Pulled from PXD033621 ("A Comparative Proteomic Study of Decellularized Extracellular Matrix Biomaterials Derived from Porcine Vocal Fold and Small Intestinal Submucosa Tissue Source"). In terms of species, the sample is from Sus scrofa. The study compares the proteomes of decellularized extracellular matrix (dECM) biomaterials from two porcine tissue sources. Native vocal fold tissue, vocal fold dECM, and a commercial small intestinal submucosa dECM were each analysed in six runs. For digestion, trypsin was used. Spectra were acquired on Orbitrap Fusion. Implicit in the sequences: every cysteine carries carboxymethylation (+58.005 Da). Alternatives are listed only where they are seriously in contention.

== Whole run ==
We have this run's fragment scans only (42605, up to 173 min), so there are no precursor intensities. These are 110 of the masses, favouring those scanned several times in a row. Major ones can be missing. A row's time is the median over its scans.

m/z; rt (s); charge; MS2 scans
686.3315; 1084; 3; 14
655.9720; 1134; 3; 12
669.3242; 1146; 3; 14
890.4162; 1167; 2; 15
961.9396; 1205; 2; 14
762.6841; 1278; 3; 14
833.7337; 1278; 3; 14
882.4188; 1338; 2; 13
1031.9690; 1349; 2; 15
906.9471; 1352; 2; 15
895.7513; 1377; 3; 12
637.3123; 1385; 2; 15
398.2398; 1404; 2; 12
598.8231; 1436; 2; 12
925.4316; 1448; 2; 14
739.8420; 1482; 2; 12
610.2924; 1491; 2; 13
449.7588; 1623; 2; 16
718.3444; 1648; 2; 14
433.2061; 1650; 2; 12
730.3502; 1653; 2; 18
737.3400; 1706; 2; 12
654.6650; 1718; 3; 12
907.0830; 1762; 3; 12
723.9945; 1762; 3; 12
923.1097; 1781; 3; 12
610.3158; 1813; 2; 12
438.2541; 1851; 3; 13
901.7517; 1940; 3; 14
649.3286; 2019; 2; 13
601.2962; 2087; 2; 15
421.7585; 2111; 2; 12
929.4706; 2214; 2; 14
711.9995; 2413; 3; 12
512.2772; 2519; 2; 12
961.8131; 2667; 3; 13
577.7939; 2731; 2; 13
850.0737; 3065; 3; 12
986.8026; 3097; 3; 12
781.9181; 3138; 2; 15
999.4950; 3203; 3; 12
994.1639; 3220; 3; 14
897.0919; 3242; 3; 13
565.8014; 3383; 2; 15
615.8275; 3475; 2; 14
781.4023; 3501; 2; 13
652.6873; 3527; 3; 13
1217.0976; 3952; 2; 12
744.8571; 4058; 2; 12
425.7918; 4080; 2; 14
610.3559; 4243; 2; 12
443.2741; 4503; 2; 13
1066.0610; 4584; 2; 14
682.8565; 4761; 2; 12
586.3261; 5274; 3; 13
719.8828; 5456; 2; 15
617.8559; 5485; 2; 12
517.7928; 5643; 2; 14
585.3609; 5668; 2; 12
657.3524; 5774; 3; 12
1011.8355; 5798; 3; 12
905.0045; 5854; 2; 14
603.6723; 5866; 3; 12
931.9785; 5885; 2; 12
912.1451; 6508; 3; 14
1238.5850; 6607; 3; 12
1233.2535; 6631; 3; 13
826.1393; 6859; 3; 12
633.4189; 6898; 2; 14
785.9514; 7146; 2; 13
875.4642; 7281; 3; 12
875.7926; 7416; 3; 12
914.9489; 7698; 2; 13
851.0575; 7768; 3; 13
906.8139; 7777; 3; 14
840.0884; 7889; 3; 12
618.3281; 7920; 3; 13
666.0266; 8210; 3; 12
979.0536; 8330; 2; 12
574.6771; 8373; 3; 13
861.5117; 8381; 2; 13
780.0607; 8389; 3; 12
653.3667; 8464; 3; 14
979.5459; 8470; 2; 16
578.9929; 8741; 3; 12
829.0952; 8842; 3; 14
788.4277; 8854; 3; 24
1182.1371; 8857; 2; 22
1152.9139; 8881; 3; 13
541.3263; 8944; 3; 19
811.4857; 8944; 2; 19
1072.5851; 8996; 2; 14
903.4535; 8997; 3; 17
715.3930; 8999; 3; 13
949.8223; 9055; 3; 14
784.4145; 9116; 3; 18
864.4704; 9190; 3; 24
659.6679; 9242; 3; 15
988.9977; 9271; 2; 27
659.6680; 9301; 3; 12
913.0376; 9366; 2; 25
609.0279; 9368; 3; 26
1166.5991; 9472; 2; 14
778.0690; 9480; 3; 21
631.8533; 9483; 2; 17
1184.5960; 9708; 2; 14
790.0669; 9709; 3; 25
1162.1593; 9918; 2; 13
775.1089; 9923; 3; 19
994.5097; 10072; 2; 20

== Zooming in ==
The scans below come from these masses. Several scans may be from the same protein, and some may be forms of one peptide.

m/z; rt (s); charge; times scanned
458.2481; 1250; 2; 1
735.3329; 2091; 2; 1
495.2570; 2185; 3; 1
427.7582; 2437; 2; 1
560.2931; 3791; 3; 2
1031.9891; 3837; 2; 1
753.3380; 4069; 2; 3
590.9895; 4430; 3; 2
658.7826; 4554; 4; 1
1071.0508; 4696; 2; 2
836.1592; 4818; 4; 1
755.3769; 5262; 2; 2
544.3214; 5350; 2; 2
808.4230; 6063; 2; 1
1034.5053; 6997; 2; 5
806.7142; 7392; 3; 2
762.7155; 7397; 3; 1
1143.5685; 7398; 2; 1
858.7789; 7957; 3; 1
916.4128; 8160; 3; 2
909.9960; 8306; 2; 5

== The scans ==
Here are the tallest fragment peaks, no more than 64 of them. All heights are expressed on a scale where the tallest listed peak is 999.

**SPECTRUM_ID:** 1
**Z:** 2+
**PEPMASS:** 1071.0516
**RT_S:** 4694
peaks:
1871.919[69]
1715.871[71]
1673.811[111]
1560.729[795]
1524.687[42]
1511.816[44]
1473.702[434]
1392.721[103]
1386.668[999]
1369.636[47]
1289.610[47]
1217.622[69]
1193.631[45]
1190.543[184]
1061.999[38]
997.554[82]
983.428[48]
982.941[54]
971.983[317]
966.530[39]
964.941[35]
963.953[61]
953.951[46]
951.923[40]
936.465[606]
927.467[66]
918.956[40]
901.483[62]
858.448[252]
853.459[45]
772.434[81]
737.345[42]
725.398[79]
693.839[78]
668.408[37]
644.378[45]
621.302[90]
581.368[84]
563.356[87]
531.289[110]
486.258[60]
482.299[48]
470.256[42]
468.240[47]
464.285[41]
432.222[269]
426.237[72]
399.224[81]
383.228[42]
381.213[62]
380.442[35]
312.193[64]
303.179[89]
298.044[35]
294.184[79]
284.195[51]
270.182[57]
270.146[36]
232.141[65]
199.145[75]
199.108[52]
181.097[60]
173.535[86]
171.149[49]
Assignment: VVAPTISSPVCQEQLVEAGR
Estimated confidence: almost certain, 99%
Explained peaks:
171.149 a2+
181.097 int PT-H2O
199.108 int PT
199.145 b2+
232.141 y2+
270.146 int APT
270.182 b3+
294.184 int PTI-H2O
303.179 y3+
312.193 int PTI
383.228 int APTI
399.224 int PTIS
432.222 y4+
486.258 int PTISS
531.289 y5+
563.356 b6-H2O+
581.368 b6+
644.378 y6+
693.839 y12++
772.434 y7+
901.483 y8+
927.467 y17-H2O++
936.465 y17++
971.983 y18++
1190.543 y10+
1289.610 y11+
1369.636 y12-NH3+
1386.668 y12+
1473.702 y13+
1560.729 y14+
1673.811 y15+
1871.919 y17+

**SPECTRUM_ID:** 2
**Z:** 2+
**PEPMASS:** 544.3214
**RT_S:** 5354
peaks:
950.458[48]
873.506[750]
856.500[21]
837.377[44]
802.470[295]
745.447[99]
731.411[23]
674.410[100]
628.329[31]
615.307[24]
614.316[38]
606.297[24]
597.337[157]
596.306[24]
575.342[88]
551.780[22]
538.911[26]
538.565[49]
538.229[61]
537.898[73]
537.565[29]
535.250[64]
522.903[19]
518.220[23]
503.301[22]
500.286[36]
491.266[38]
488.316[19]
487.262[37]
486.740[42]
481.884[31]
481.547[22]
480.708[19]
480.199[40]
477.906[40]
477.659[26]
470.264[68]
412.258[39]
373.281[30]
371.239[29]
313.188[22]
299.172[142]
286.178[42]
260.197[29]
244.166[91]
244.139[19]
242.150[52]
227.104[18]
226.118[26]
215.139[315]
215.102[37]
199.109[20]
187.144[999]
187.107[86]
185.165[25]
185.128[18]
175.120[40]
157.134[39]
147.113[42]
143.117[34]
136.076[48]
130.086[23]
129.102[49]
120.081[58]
Assignment: TLAGAVSDLLK
Estimated confidence: almost certain, 99%
Explained peaks:
129.102 y1-H2O+
130.086 y1-NH3+
147.113 y1+
157.134 int LA-CO
185.128 int LA
187.107 int VS
187.144 a2+
215.139 b2+
242.150 int LAG
260.197 y2+
286.178 b3+
299.172 int AGAV
313.188 int LAGA
373.281 y3+
575.342 y5+
674.410 y6+
745.447 y7+
802.470 y8+
873.506 y9+

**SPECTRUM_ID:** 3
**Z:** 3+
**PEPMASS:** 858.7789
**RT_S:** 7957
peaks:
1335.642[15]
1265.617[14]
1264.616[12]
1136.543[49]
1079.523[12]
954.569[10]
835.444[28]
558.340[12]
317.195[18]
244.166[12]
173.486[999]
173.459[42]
Assignment: AVSSAIAQLLGEVAQGN[Deamidated]ENYAGIAAR
Estimated confidence: highly likely, 85%
Explained peaks:
317.195 y3+
558.340 y6+
835.444 y8+
954.569 b10+
1079.523 y10+
1136.543 y11+
1335.642 y13+

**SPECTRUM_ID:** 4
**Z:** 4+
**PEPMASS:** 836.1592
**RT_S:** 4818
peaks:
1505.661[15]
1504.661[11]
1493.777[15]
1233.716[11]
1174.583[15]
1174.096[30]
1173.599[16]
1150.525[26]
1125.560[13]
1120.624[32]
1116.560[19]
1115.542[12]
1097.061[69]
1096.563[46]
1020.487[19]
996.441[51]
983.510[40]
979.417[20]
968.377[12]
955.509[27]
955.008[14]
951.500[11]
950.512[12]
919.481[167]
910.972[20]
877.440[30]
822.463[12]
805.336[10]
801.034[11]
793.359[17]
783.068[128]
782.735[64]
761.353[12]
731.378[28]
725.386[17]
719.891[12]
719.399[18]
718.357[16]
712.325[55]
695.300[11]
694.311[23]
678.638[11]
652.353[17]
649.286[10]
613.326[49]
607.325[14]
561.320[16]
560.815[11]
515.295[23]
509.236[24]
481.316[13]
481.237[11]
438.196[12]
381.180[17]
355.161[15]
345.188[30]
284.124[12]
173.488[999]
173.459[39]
Assignment: GVQGPSGEP[Oxidation]GNPGPEGAP[Oxidation]GTEGFIGLQGLHGLP[Oxidation]GR
Estimated confidence: about even, 40%
Explained peaks:
284.124 int GPE
345.188 y3+
355.161 int PEGA
381.180 int PGPE
438.196 int PGPEG
509.236 b6-NH3+
515.295 y5+
560.815 y11++
613.326 y18+++
652.353 y6+
694.311 b8-H2O+
695.300 b8-NH3+
712.325 b8+
719.399 y14++
731.378 y22+++
782.735 y24+++
783.068 y24+++ isotope
822.463 y8+
877.440 y27+++
910.972 y18-NH3++
919.481 y18++
950.512 y9+
955.008 y19++
955.509 y19++ isotope
979.417 b11-NH3+
983.510 y20++
996.441 b11+
1096.563 y22++
1097.061 y22++ isotope
1116.560 y23-NH3++
1120.624 y11+
1150.525 b13+
1173.599 y24++
1174.096 y24++ isotope
1233.716 y12+
1504.661 b17+
1505.661 b17+ isotope

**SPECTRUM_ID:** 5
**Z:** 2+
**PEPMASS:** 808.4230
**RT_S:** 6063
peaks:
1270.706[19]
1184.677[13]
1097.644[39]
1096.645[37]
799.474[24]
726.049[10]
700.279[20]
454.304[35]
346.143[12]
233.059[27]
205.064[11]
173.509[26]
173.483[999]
Assignment: CALSSPSLPFTPPIK
Estimated confidence: highly likely, 90%
Explained peaks:
205.064 a2+
233.059 b2+
346.143 b3+
454.304 y4+
799.474 y7+
1096.645 y10+
1097.644 y10+ isotope
1270.706 y12+

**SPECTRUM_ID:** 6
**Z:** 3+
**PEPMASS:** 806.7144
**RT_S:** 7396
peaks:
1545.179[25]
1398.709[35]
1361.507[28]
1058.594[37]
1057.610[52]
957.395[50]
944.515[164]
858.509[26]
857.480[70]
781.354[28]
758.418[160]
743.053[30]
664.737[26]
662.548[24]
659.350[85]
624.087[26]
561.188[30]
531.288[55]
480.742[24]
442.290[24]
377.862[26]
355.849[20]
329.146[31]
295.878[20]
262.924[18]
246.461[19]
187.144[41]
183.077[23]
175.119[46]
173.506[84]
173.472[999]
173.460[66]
Assignment: AQEACGPLEMDSALSVVQNLER
Estimated confidence: highly likely, 90%
Explained peaks:
175.119 y1+
183.077 b2-NH3+
329.146 b3+
531.288 y4+
561.188 b5+
659.350 y5+
758.418 y6+
857.480 y7+
944.515 y8+
957.395 b9+
1057.610 y9+

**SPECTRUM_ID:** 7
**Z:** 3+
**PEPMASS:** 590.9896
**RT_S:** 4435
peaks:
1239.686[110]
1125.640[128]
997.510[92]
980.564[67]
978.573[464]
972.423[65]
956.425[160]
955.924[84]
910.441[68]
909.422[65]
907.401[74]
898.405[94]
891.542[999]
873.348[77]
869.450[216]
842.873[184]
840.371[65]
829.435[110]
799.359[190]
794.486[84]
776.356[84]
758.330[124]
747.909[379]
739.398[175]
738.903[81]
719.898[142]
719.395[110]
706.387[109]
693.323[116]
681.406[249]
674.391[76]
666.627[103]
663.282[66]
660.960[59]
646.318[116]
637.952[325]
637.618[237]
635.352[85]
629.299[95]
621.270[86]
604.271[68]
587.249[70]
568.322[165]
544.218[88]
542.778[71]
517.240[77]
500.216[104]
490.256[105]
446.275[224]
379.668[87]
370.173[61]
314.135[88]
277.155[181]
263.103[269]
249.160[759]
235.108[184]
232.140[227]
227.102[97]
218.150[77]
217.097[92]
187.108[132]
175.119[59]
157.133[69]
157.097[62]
Assignment: LYGPTNFSPIINHVAK
Estimated confidence: almost certain, 99%
Explained peaks:
217.097 int FS-H2O
218.150 y2+
235.108 int FS
249.160 a2+
277.155 b2+
370.173 int GPTN
446.275 y8++
568.322 y5+
629.299 b6-NH3+
646.318 b6+
681.406 y6+
719.395 y13++
719.898 y13++ isotope
738.903 y14-H2O++
739.398 y14-NH3++
747.909 y14++
776.356 b7-NH3+
794.486 y7+
829.435 y15++
891.542 y8+
978.573 y9+
1125.640 y10+
1239.686 y11+
Probable co-eluting peptide: FDVSPESPDHYLVDHCIDGR [z=4] - y1+ 175.119, y2+ 232.140, b2+ 263.103, y5+ 621.270, y6+ 758.330, y7+ 873.348, y8+ 972.423

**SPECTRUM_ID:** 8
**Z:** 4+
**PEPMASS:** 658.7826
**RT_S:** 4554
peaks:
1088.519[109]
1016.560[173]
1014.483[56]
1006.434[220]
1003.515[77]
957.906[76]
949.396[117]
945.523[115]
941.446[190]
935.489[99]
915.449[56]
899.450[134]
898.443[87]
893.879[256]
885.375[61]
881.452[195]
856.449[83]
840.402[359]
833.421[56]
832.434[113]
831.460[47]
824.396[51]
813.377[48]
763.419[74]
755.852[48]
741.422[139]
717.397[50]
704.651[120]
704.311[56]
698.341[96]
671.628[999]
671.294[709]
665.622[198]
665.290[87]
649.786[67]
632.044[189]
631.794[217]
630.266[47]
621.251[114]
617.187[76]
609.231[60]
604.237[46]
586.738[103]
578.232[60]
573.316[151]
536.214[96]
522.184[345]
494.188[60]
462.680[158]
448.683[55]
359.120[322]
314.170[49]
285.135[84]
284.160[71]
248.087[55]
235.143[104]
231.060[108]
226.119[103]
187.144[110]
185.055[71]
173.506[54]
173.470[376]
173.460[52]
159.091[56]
Assignment: DDQYVPQCDDLGHFTPLQCHGK
Estimated confidence: almost certain, 99%
Explained peaks:
231.060 b2+
359.120 b3+
494.188 a4+
522.184 b4+
617.187 int PQCDD
621.251 b5+
630.266 y5+
671.294 y17+++
671.628 y17+++ isotope
698.341 y12++
704.311 y18+++
704.651 y18+++ isotope
755.852 y13++
813.377 y14++
840.402 y7+
885.375 y15-NH3++
893.879 y15++
941.446 y8+
949.396 y16-NH3++
957.906 y16++
1006.434 y17++
1088.519 y9+

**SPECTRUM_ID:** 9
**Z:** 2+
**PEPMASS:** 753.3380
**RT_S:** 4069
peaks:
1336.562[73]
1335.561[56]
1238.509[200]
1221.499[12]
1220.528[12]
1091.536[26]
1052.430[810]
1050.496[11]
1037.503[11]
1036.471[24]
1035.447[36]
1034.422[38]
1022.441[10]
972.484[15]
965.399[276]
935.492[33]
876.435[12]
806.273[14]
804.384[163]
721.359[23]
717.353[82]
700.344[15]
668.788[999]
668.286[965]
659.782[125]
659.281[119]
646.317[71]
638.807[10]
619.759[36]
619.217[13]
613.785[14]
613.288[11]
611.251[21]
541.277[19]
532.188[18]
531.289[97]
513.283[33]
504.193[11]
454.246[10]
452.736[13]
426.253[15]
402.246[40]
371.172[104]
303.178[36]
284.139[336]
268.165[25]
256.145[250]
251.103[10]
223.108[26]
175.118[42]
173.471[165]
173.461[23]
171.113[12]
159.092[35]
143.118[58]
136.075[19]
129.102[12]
Assignment: GLPWSCSADEVQR
Estimated confidence: almost certain, 99%
Explained peaks:
143.118 a2+
159.092 immonium W
171.113 b2+
175.118 y1+
256.145 int PW-CO
268.165 b3+
284.139 int PW
303.178 y2+
371.172 int PWS
402.246 y3+
426.253 a4+
454.246 b4+
513.283 y4-H2O+
531.289 y4+
532.188 int PWSC
541.277 b5+
611.251 y10-NH3++
619.217 int PWSCS
619.759 y10++
646.317 y5+
659.281 y11-H2O++
659.782 y11-H2O++ isotope
668.286 y11++
668.788 y11++ isotope
717.353 y6+
804.384 y7+
965.399 y8+
1034.422 y9-H2O+
1052.430 y9+
1238.509 y10+
1335.561 y11+
1336.562 y11+ isotope

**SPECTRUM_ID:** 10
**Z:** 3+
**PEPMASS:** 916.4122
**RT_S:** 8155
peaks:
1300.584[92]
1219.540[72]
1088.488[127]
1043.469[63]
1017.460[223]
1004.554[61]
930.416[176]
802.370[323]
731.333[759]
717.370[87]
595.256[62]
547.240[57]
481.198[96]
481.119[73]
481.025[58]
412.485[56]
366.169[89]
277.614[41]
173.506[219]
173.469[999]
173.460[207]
Assignment: FGQDFSTFLEAGVEMASQAPSQEDR
Estimated confidence: highly likely, 90%
Explained peaks:
366.169 y6++
547.240 y4+
595.256 b5+
731.333 y6+
802.370 y7+
930.416 b8+
1017.460 y9+
1043.469 b9+
1088.488 y10+
1219.540 y11+
1300.584 b12+

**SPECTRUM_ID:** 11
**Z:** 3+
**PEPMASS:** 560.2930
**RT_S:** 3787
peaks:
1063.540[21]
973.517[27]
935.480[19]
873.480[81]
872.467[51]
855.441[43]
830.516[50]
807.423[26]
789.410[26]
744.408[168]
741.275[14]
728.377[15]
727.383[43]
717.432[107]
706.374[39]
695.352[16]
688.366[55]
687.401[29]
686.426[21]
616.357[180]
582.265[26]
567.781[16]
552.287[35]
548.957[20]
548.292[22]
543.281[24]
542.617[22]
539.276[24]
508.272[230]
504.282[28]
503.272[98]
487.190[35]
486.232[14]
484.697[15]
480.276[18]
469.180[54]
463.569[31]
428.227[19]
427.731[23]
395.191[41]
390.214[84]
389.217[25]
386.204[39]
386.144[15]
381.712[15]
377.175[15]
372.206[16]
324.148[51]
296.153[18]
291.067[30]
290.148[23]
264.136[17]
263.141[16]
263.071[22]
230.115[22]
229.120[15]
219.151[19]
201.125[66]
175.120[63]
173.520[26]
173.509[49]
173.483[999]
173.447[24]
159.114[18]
Assignment: HWAIPTTQQLNVDR
Estimated confidence: almost certain, 99%
Explained peaks:
175.120 y1+
290.148 y2+
296.153 a2+
324.148 b2+
377.175 b3-H2O+
389.217 y3+
395.191 b3+
427.731 y7-H2O++
428.227 y7-NH3++
480.276 a4+
486.232 y4-NH3+
508.272 b4+
688.366 b6-H2O+
706.374 b6+
727.383 y6-NH3+
744.408 y6+
789.410 b7-H2O+
807.423 b7+
855.441 y7-NH3+
872.467 y7+
935.480 b8+
973.517 y8+
1063.540 b9+

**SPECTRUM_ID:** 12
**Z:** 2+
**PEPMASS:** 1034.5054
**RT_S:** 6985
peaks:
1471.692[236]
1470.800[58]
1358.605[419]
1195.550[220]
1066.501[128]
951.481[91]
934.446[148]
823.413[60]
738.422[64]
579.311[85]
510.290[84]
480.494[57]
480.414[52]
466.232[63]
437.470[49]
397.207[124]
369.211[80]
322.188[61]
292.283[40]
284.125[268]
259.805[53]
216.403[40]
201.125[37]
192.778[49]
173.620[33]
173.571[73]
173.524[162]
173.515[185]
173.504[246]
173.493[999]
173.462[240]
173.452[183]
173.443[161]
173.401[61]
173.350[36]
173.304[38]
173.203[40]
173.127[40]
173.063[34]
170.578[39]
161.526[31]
Assignment: SLPADILYEDQQCLVFR
Estimated confidence: almost certain, 99%
Explained peaks:
173.127 a2+
201.125 b2+
284.125 int PAD
322.188 y2+
369.211 b4+
397.207 int LPAD
466.232 b5-H2O+
510.290 int PADIL
579.311 b6-H2O+
823.413 y6+
934.446 y15++
951.481 y7+
1066.501 y8+
1195.550 y9+
1358.605 y10+
1471.692 y11+

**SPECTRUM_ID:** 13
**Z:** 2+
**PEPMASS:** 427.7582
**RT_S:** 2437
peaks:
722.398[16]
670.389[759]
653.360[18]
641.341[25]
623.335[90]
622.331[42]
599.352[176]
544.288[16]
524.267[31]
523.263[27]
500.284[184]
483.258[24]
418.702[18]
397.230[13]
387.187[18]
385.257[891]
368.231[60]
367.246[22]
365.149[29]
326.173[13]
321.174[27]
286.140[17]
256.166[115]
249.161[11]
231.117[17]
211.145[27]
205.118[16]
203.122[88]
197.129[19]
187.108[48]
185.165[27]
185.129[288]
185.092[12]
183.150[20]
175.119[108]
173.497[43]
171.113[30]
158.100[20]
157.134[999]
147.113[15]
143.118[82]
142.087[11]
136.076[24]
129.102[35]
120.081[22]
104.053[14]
Assignment: AIAVDPIR
Estimated confidence: almost certain, 98%
Explained peaks:
143.118 int AV-CO
157.134 a2+
171.113 int AV
175.119 y1+
183.150 int PI-CO
185.129 b2+
211.145 int PI
256.166 b3+
286.140 int AVD
326.173 int DPI
367.246 y3-H2O+
368.231 y3-NH3+
385.257 y3+
483.258 y4-NH3+
500.284 y4+
599.352 y5+
653.360 y6-NH3+
670.389 y6+

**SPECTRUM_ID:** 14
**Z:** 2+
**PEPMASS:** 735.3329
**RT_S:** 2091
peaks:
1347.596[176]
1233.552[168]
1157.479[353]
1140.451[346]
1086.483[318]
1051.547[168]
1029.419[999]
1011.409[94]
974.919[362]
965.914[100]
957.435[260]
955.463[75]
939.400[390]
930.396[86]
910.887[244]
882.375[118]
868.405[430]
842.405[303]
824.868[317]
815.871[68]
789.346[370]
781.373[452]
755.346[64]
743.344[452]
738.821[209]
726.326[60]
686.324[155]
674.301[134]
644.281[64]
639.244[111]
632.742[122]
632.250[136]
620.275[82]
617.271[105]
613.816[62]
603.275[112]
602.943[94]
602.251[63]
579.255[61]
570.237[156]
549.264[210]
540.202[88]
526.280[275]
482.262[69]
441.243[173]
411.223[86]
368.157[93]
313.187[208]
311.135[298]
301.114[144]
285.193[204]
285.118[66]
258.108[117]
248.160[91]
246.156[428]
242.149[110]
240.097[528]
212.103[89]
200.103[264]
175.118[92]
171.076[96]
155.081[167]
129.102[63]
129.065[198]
Assignment: AGALQCSPSDAYTK
Estimated confidence: almost certain, 99%
Explained peaks:
129.065 b2+
129.102 y1-H2O+
200.103 b3+
242.149 int GAL
248.160 y2+
285.193 a4+
313.187 b4+
411.223 y3+
441.243 b5+
482.262 y4+
570.237 y10-H2O++
726.326 p-H2O++
781.373 y7+
868.405 y8+
1011.409 y9-H2O+
1029.419 y9+
1140.451 y10-NH3+
1157.479 y10+
Probable co-eluting peptide: EQAGGDATENFEDVGHSTDAR [z=3] - y1+ 175.118, y2+ 246.156, b2+ 258.108, y5+ 549.264, y6+ 686.324, y7+ 743.344, y8+ 842.405, y9+ 957.435, y10+ 1086.483, y11+ 1233.552, y12+ 1347.596

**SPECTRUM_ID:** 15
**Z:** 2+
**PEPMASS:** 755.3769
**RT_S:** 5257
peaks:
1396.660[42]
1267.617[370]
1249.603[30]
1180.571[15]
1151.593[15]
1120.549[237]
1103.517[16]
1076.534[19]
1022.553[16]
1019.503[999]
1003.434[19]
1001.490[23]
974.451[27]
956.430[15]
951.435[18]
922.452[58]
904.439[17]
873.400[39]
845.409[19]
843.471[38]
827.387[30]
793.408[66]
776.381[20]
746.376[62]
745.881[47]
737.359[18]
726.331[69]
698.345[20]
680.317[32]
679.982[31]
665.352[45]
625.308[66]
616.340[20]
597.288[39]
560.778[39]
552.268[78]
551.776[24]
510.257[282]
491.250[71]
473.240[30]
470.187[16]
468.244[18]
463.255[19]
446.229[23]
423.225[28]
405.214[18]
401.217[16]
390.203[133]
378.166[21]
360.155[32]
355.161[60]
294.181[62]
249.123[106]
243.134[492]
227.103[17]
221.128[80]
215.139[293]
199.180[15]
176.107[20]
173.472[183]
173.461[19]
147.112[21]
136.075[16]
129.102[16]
Assignment: IEFTPEQIEEFK
Estimated confidence: almost certain, 99%
Explained peaks:
129.102 y1-H2O+
147.112 y1+
215.139 a2+
221.128 int FT-CO
227.103 int PE
243.134 b2+
249.123 int FT
294.181 y2+
355.161 int PEQ
360.155 int EFT-H2O
378.166 int EFT
390.203 b3+
405.214 y3-H2O+
423.225 y3+
463.255 a4+
468.244 int PEQI
473.240 b4-H2O+
491.250 b4+
510.257 y8++
551.776 y9-H2O++
552.268 y4+
560.778 y9++
597.288 int PEQIE
625.308 y10-H2O++
665.352 y5+
726.331 int PEQIEE
746.376 p-H2O++
776.381 y6-NH3+
793.408 y6+
827.387 b7-H2O+
845.409 b7+
904.439 y7-H2O+
922.452 y7+
1001.490 y8-H2O+
1019.503 y8+
1103.517 y9-NH3+
1120.549 y9+
1249.603 y10-H2O+
1267.617 y10+
1396.660 y11+

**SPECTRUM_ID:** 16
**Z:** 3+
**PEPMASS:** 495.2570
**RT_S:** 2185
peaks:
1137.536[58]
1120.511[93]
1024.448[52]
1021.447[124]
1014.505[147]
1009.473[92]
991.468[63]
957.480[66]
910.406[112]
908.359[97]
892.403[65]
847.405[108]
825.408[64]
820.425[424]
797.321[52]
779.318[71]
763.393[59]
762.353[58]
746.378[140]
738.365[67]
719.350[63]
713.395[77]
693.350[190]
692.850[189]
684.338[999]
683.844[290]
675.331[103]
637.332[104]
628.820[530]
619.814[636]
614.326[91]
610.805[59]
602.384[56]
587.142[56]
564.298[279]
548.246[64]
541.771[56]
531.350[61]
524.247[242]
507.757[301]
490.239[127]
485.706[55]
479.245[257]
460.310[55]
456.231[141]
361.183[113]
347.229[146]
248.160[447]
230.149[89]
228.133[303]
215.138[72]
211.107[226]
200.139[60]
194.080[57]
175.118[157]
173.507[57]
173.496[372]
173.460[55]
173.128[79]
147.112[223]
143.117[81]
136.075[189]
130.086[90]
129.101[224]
Assignment: VQELGHGCAALVTK
Estimated confidence: almost certain, 99%
Explained peaks:
129.101 y1-H2O+
130.086 y1-NH3+
147.112 y1+
200.139 a2+
211.107 b2-NH3+
228.133 b2+
230.149 y2-H2O+
248.160 y2+
347.229 y3+
361.183 b7++
460.310 y4+
479.245 y9++
507.757 y10++
531.350 y5+
564.298 y11++
602.384 y6+
619.814 y12-H2O++
628.820 y12++
683.844 y13-H2O++
684.338 y13-NH3++
692.850 y13++
693.350 y13++ isotope
746.378 y7-NH3+
763.393 y7+
820.425 y8+
957.480 y9+
1014.505 y10+
1024.448 b10+
1120.511 b11-NH3+
1137.536 b11+

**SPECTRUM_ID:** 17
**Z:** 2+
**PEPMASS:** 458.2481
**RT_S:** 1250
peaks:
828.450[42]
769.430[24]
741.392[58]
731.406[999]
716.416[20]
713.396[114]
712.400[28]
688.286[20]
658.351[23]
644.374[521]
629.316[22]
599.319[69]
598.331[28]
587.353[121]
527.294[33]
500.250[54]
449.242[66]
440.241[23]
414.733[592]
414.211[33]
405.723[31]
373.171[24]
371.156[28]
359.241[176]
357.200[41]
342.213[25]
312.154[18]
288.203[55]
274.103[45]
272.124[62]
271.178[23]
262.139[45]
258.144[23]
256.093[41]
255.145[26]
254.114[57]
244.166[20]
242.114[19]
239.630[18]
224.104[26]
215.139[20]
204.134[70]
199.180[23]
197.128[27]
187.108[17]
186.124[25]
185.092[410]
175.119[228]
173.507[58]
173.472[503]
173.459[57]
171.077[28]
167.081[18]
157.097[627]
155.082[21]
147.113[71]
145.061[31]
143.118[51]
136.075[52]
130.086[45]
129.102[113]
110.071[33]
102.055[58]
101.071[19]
Assignment: SPSGEVAIR
Estimated confidence: almost certain, 99%
Explained peaks:
102.055 immonium E
145.061 int SG
157.097 a2+
167.081 b2-H2O+
175.119 y1+
185.092 b2+
224.104 int PSG-H2O
242.114 int PSG
254.114 b3-H2O+
256.093 int SGE-H2O
271.178 y2-NH3+
272.124 b3+
274.103 int SGE
288.203 y2+
342.213 y3-NH3+
357.200 y7-H2O++
359.241 y3+
371.156 int PSGE
373.171 int SGEV
405.723 y8-H2O++
414.733 y8++
449.242 p-H2O++
587.353 y5+
644.374 y6+
713.396 y7-H2O+
731.406 y7+

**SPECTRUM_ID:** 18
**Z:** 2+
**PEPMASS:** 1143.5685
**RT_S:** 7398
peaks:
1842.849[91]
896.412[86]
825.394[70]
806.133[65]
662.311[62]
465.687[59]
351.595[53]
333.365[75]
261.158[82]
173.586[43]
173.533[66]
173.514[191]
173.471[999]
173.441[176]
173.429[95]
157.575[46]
Assignment: FLAITTDCLQLLAYGNQESK
Estimated confidence: less likely, 30%
Other possibilities: FLAITTDCLQILAYGNQESK - less likely, 30%
The sequence fits with Ile and with Leu.
Explained peaks, taking the likeliest candidate:
261.158 b2+
662.311 y6+
896.412 y8+

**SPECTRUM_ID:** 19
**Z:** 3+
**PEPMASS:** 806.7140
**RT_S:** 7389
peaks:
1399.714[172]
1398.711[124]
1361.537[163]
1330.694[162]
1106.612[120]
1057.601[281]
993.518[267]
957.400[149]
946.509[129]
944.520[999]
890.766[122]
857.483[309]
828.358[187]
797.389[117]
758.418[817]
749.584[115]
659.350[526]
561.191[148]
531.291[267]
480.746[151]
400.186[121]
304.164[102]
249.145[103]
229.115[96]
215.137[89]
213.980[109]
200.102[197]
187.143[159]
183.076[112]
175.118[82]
Same precursor as scan 6 and at about the same time. The peaks in common include scan 6's b9+, y1+, y4+, y5+, y6+, y7+, y8+ and y9+.
Assignment: AQEACGPLEMDSALSVVQNLER
Estimated confidence: almost certain, 99%
Explained peaks:
175.118 y1+
183.076 b2-NH3+
200.102 b2+
304.164 y2+
400.186 b4+
531.291 y4+
561.191 b5+
659.350 y5+
758.418 y6+
828.358 b8+
857.483 y7+
944.520 y8+
957.400 b9+
1057.601 y9+
1330.694 y12+
1361.537 b13+

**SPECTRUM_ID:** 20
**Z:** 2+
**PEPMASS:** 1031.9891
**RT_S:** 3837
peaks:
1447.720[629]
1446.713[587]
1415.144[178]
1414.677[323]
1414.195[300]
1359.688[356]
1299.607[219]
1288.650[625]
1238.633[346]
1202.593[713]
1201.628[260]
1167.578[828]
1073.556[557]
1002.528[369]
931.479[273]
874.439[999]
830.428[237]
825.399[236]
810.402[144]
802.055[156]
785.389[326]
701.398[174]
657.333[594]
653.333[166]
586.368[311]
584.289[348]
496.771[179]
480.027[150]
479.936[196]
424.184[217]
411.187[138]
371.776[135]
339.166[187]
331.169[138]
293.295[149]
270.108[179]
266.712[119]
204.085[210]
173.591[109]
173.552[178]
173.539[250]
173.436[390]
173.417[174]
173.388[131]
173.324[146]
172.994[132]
Assignment: AVEGCVSASQAATEDGQLLR
Estimated confidence: almost certain, 99%
Explained peaks:
339.166 b4-H2O+
586.368 y5+
701.398 y6+
830.428 y7+
931.479 y8+
1002.528 y9+
1073.556 y10+
1201.628 y11+
1288.650 y12+
1359.688 y13+
1446.713 y14+
1447.720 y14+ isotope

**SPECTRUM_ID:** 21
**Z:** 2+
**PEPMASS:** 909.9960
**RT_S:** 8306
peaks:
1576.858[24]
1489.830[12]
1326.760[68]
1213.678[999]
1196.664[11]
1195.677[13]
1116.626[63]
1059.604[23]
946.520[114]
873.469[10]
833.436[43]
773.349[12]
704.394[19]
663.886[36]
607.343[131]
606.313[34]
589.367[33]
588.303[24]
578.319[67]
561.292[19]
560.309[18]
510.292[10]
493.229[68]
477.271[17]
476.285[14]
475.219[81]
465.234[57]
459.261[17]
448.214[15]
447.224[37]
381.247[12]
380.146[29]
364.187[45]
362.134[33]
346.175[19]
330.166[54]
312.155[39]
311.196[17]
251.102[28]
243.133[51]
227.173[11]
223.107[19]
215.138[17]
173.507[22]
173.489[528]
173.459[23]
Assignment: LESYLPGILEDITSIR
Estimated confidence: almost certain, 99%
Explained peaks:
215.138 a2+
223.107 int SY-CO
227.173 int IL
243.133 b2+
251.102 int SY
312.155 b3-H2O+
330.166 b3+
346.175 int SYL-H2O
362.134 int ESY-H2O
364.187 int SYL
380.146 int ESY
381.247 int LPGI
465.234 a4+
475.219 b4-H2O+
476.285 y4+
493.229 b4+
510.292 int PGILE
578.319 a5+
588.303 b5-H2O+
589.367 y5+
606.313 b5+
607.343 y11++
663.886 y12++
704.394 y6+
833.436 y7+
873.469 b8+
946.520 y8+
1059.604 y9+
1116.626 y10+
1195.677 y11-H2O+
1213.678 y11+
1326.760 y12+
1489.830 y13+
1576.858 y14+

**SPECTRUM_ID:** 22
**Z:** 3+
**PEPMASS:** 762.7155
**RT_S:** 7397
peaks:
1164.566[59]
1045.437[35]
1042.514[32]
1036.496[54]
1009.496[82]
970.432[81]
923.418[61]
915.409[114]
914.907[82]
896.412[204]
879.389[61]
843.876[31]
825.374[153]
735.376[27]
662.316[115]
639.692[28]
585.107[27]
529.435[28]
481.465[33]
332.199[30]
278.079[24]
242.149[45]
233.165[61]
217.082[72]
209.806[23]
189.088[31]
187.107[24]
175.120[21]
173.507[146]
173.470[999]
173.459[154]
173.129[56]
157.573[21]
Assignment: FLAITTDCLQLLAYGNQESK
Estimated confidence: about even, 45%
Other possibilities: FLAITTDCLQILAYGNQESK - about even, 45%
The sequence fits with Ile and with Leu.
Explained peaks, taking the likeliest candidate:
233.165 a2+
332.199 b3+
662.316 y6+
825.374 y7+
879.389 y8-NH3+
896.412 y8+
923.418 b8+
1009.496 y9+
1036.496 b9+
1164.566 b10+

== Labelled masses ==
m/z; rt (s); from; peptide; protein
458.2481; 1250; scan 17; SPSGEVAIR; WWP1
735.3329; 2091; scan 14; AGALQCSPSDAYTK; TLN1
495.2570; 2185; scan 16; VQELGHGCAALVTK; TLN1
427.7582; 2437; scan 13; AIAVDPIR; NID2
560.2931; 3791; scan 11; HWAIPTTQQLNVDR; NID2
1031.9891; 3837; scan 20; AVEGCVSASQAATEDGQLLR; TLN1
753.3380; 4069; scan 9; GLPWSCSADEVQR; Heterogeneous nuclear ribonucleoprotein H isoform X1 (A0A4X1VVA1)
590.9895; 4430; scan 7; LYGPTNFSPIINHVAK; WWP1
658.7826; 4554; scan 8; DDQYVPQCDDLGHFTPLQCHGK; NID2
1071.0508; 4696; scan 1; VVAPTISSPVCQEQLVEAGR; TLN1
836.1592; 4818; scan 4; GVQGPSGEP[Oxidation]GNPGPEGAP[Oxidation]GTEGFIGLQGLHGLP[Oxidation]GR (only a guess); COL6A5, if the peptide is right
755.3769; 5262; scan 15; IEFTPEQIEEFK; CCDC12
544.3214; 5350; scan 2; TLAGAVSDLLK; TLN2
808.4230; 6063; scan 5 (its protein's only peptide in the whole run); CALSSPSLPFTPPIK; DUSP19 (rests on one peptide)
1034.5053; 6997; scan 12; SLPADILYEDQQCLVFR; HINT2
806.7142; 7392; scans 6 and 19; AQEACGPLEMDSALSVVQNLER; TLN1
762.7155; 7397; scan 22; FLAITTDCLQLLAYGNQESK (I or L uncertain); Jup
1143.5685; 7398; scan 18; FLAITTDCLQLLAYGNQESK (only a guess); Jup, if the peptide is right
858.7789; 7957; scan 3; AVSSAIAQLLGEVAQGN[Deamidated]ENYAGIAAR; TLN1
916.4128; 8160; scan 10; FGQDFSTFLEAGVEMASQAPSQEDR; TLN1
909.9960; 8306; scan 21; LESYLPGILEDITSIR; COL6A5

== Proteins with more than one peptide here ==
- Scans 1, 3, 6, 10, 14, 16, 19 and 20: 7 peptides of Talin 1 (TLN1, A0A8D0MJU2). These scans cover residues 722-741, 746-765, 1041-1062, 1097-1122, 1341-1365 and 1987-2014 of its 2608 residues.
- Scans 7 and 17: 2 peptides of Copine-3 (WWP1, A0A8D1GC38). These scans cover residues 429-444 and 514-522 of its 571 residues.
- Scans 8, 11 and 13: 3 peptides of Nidogen-2 (NID2, A0A8D1KR58). These scans cover residues 732-745, 1052-1073 and 1249-1256 of its 1391 residues.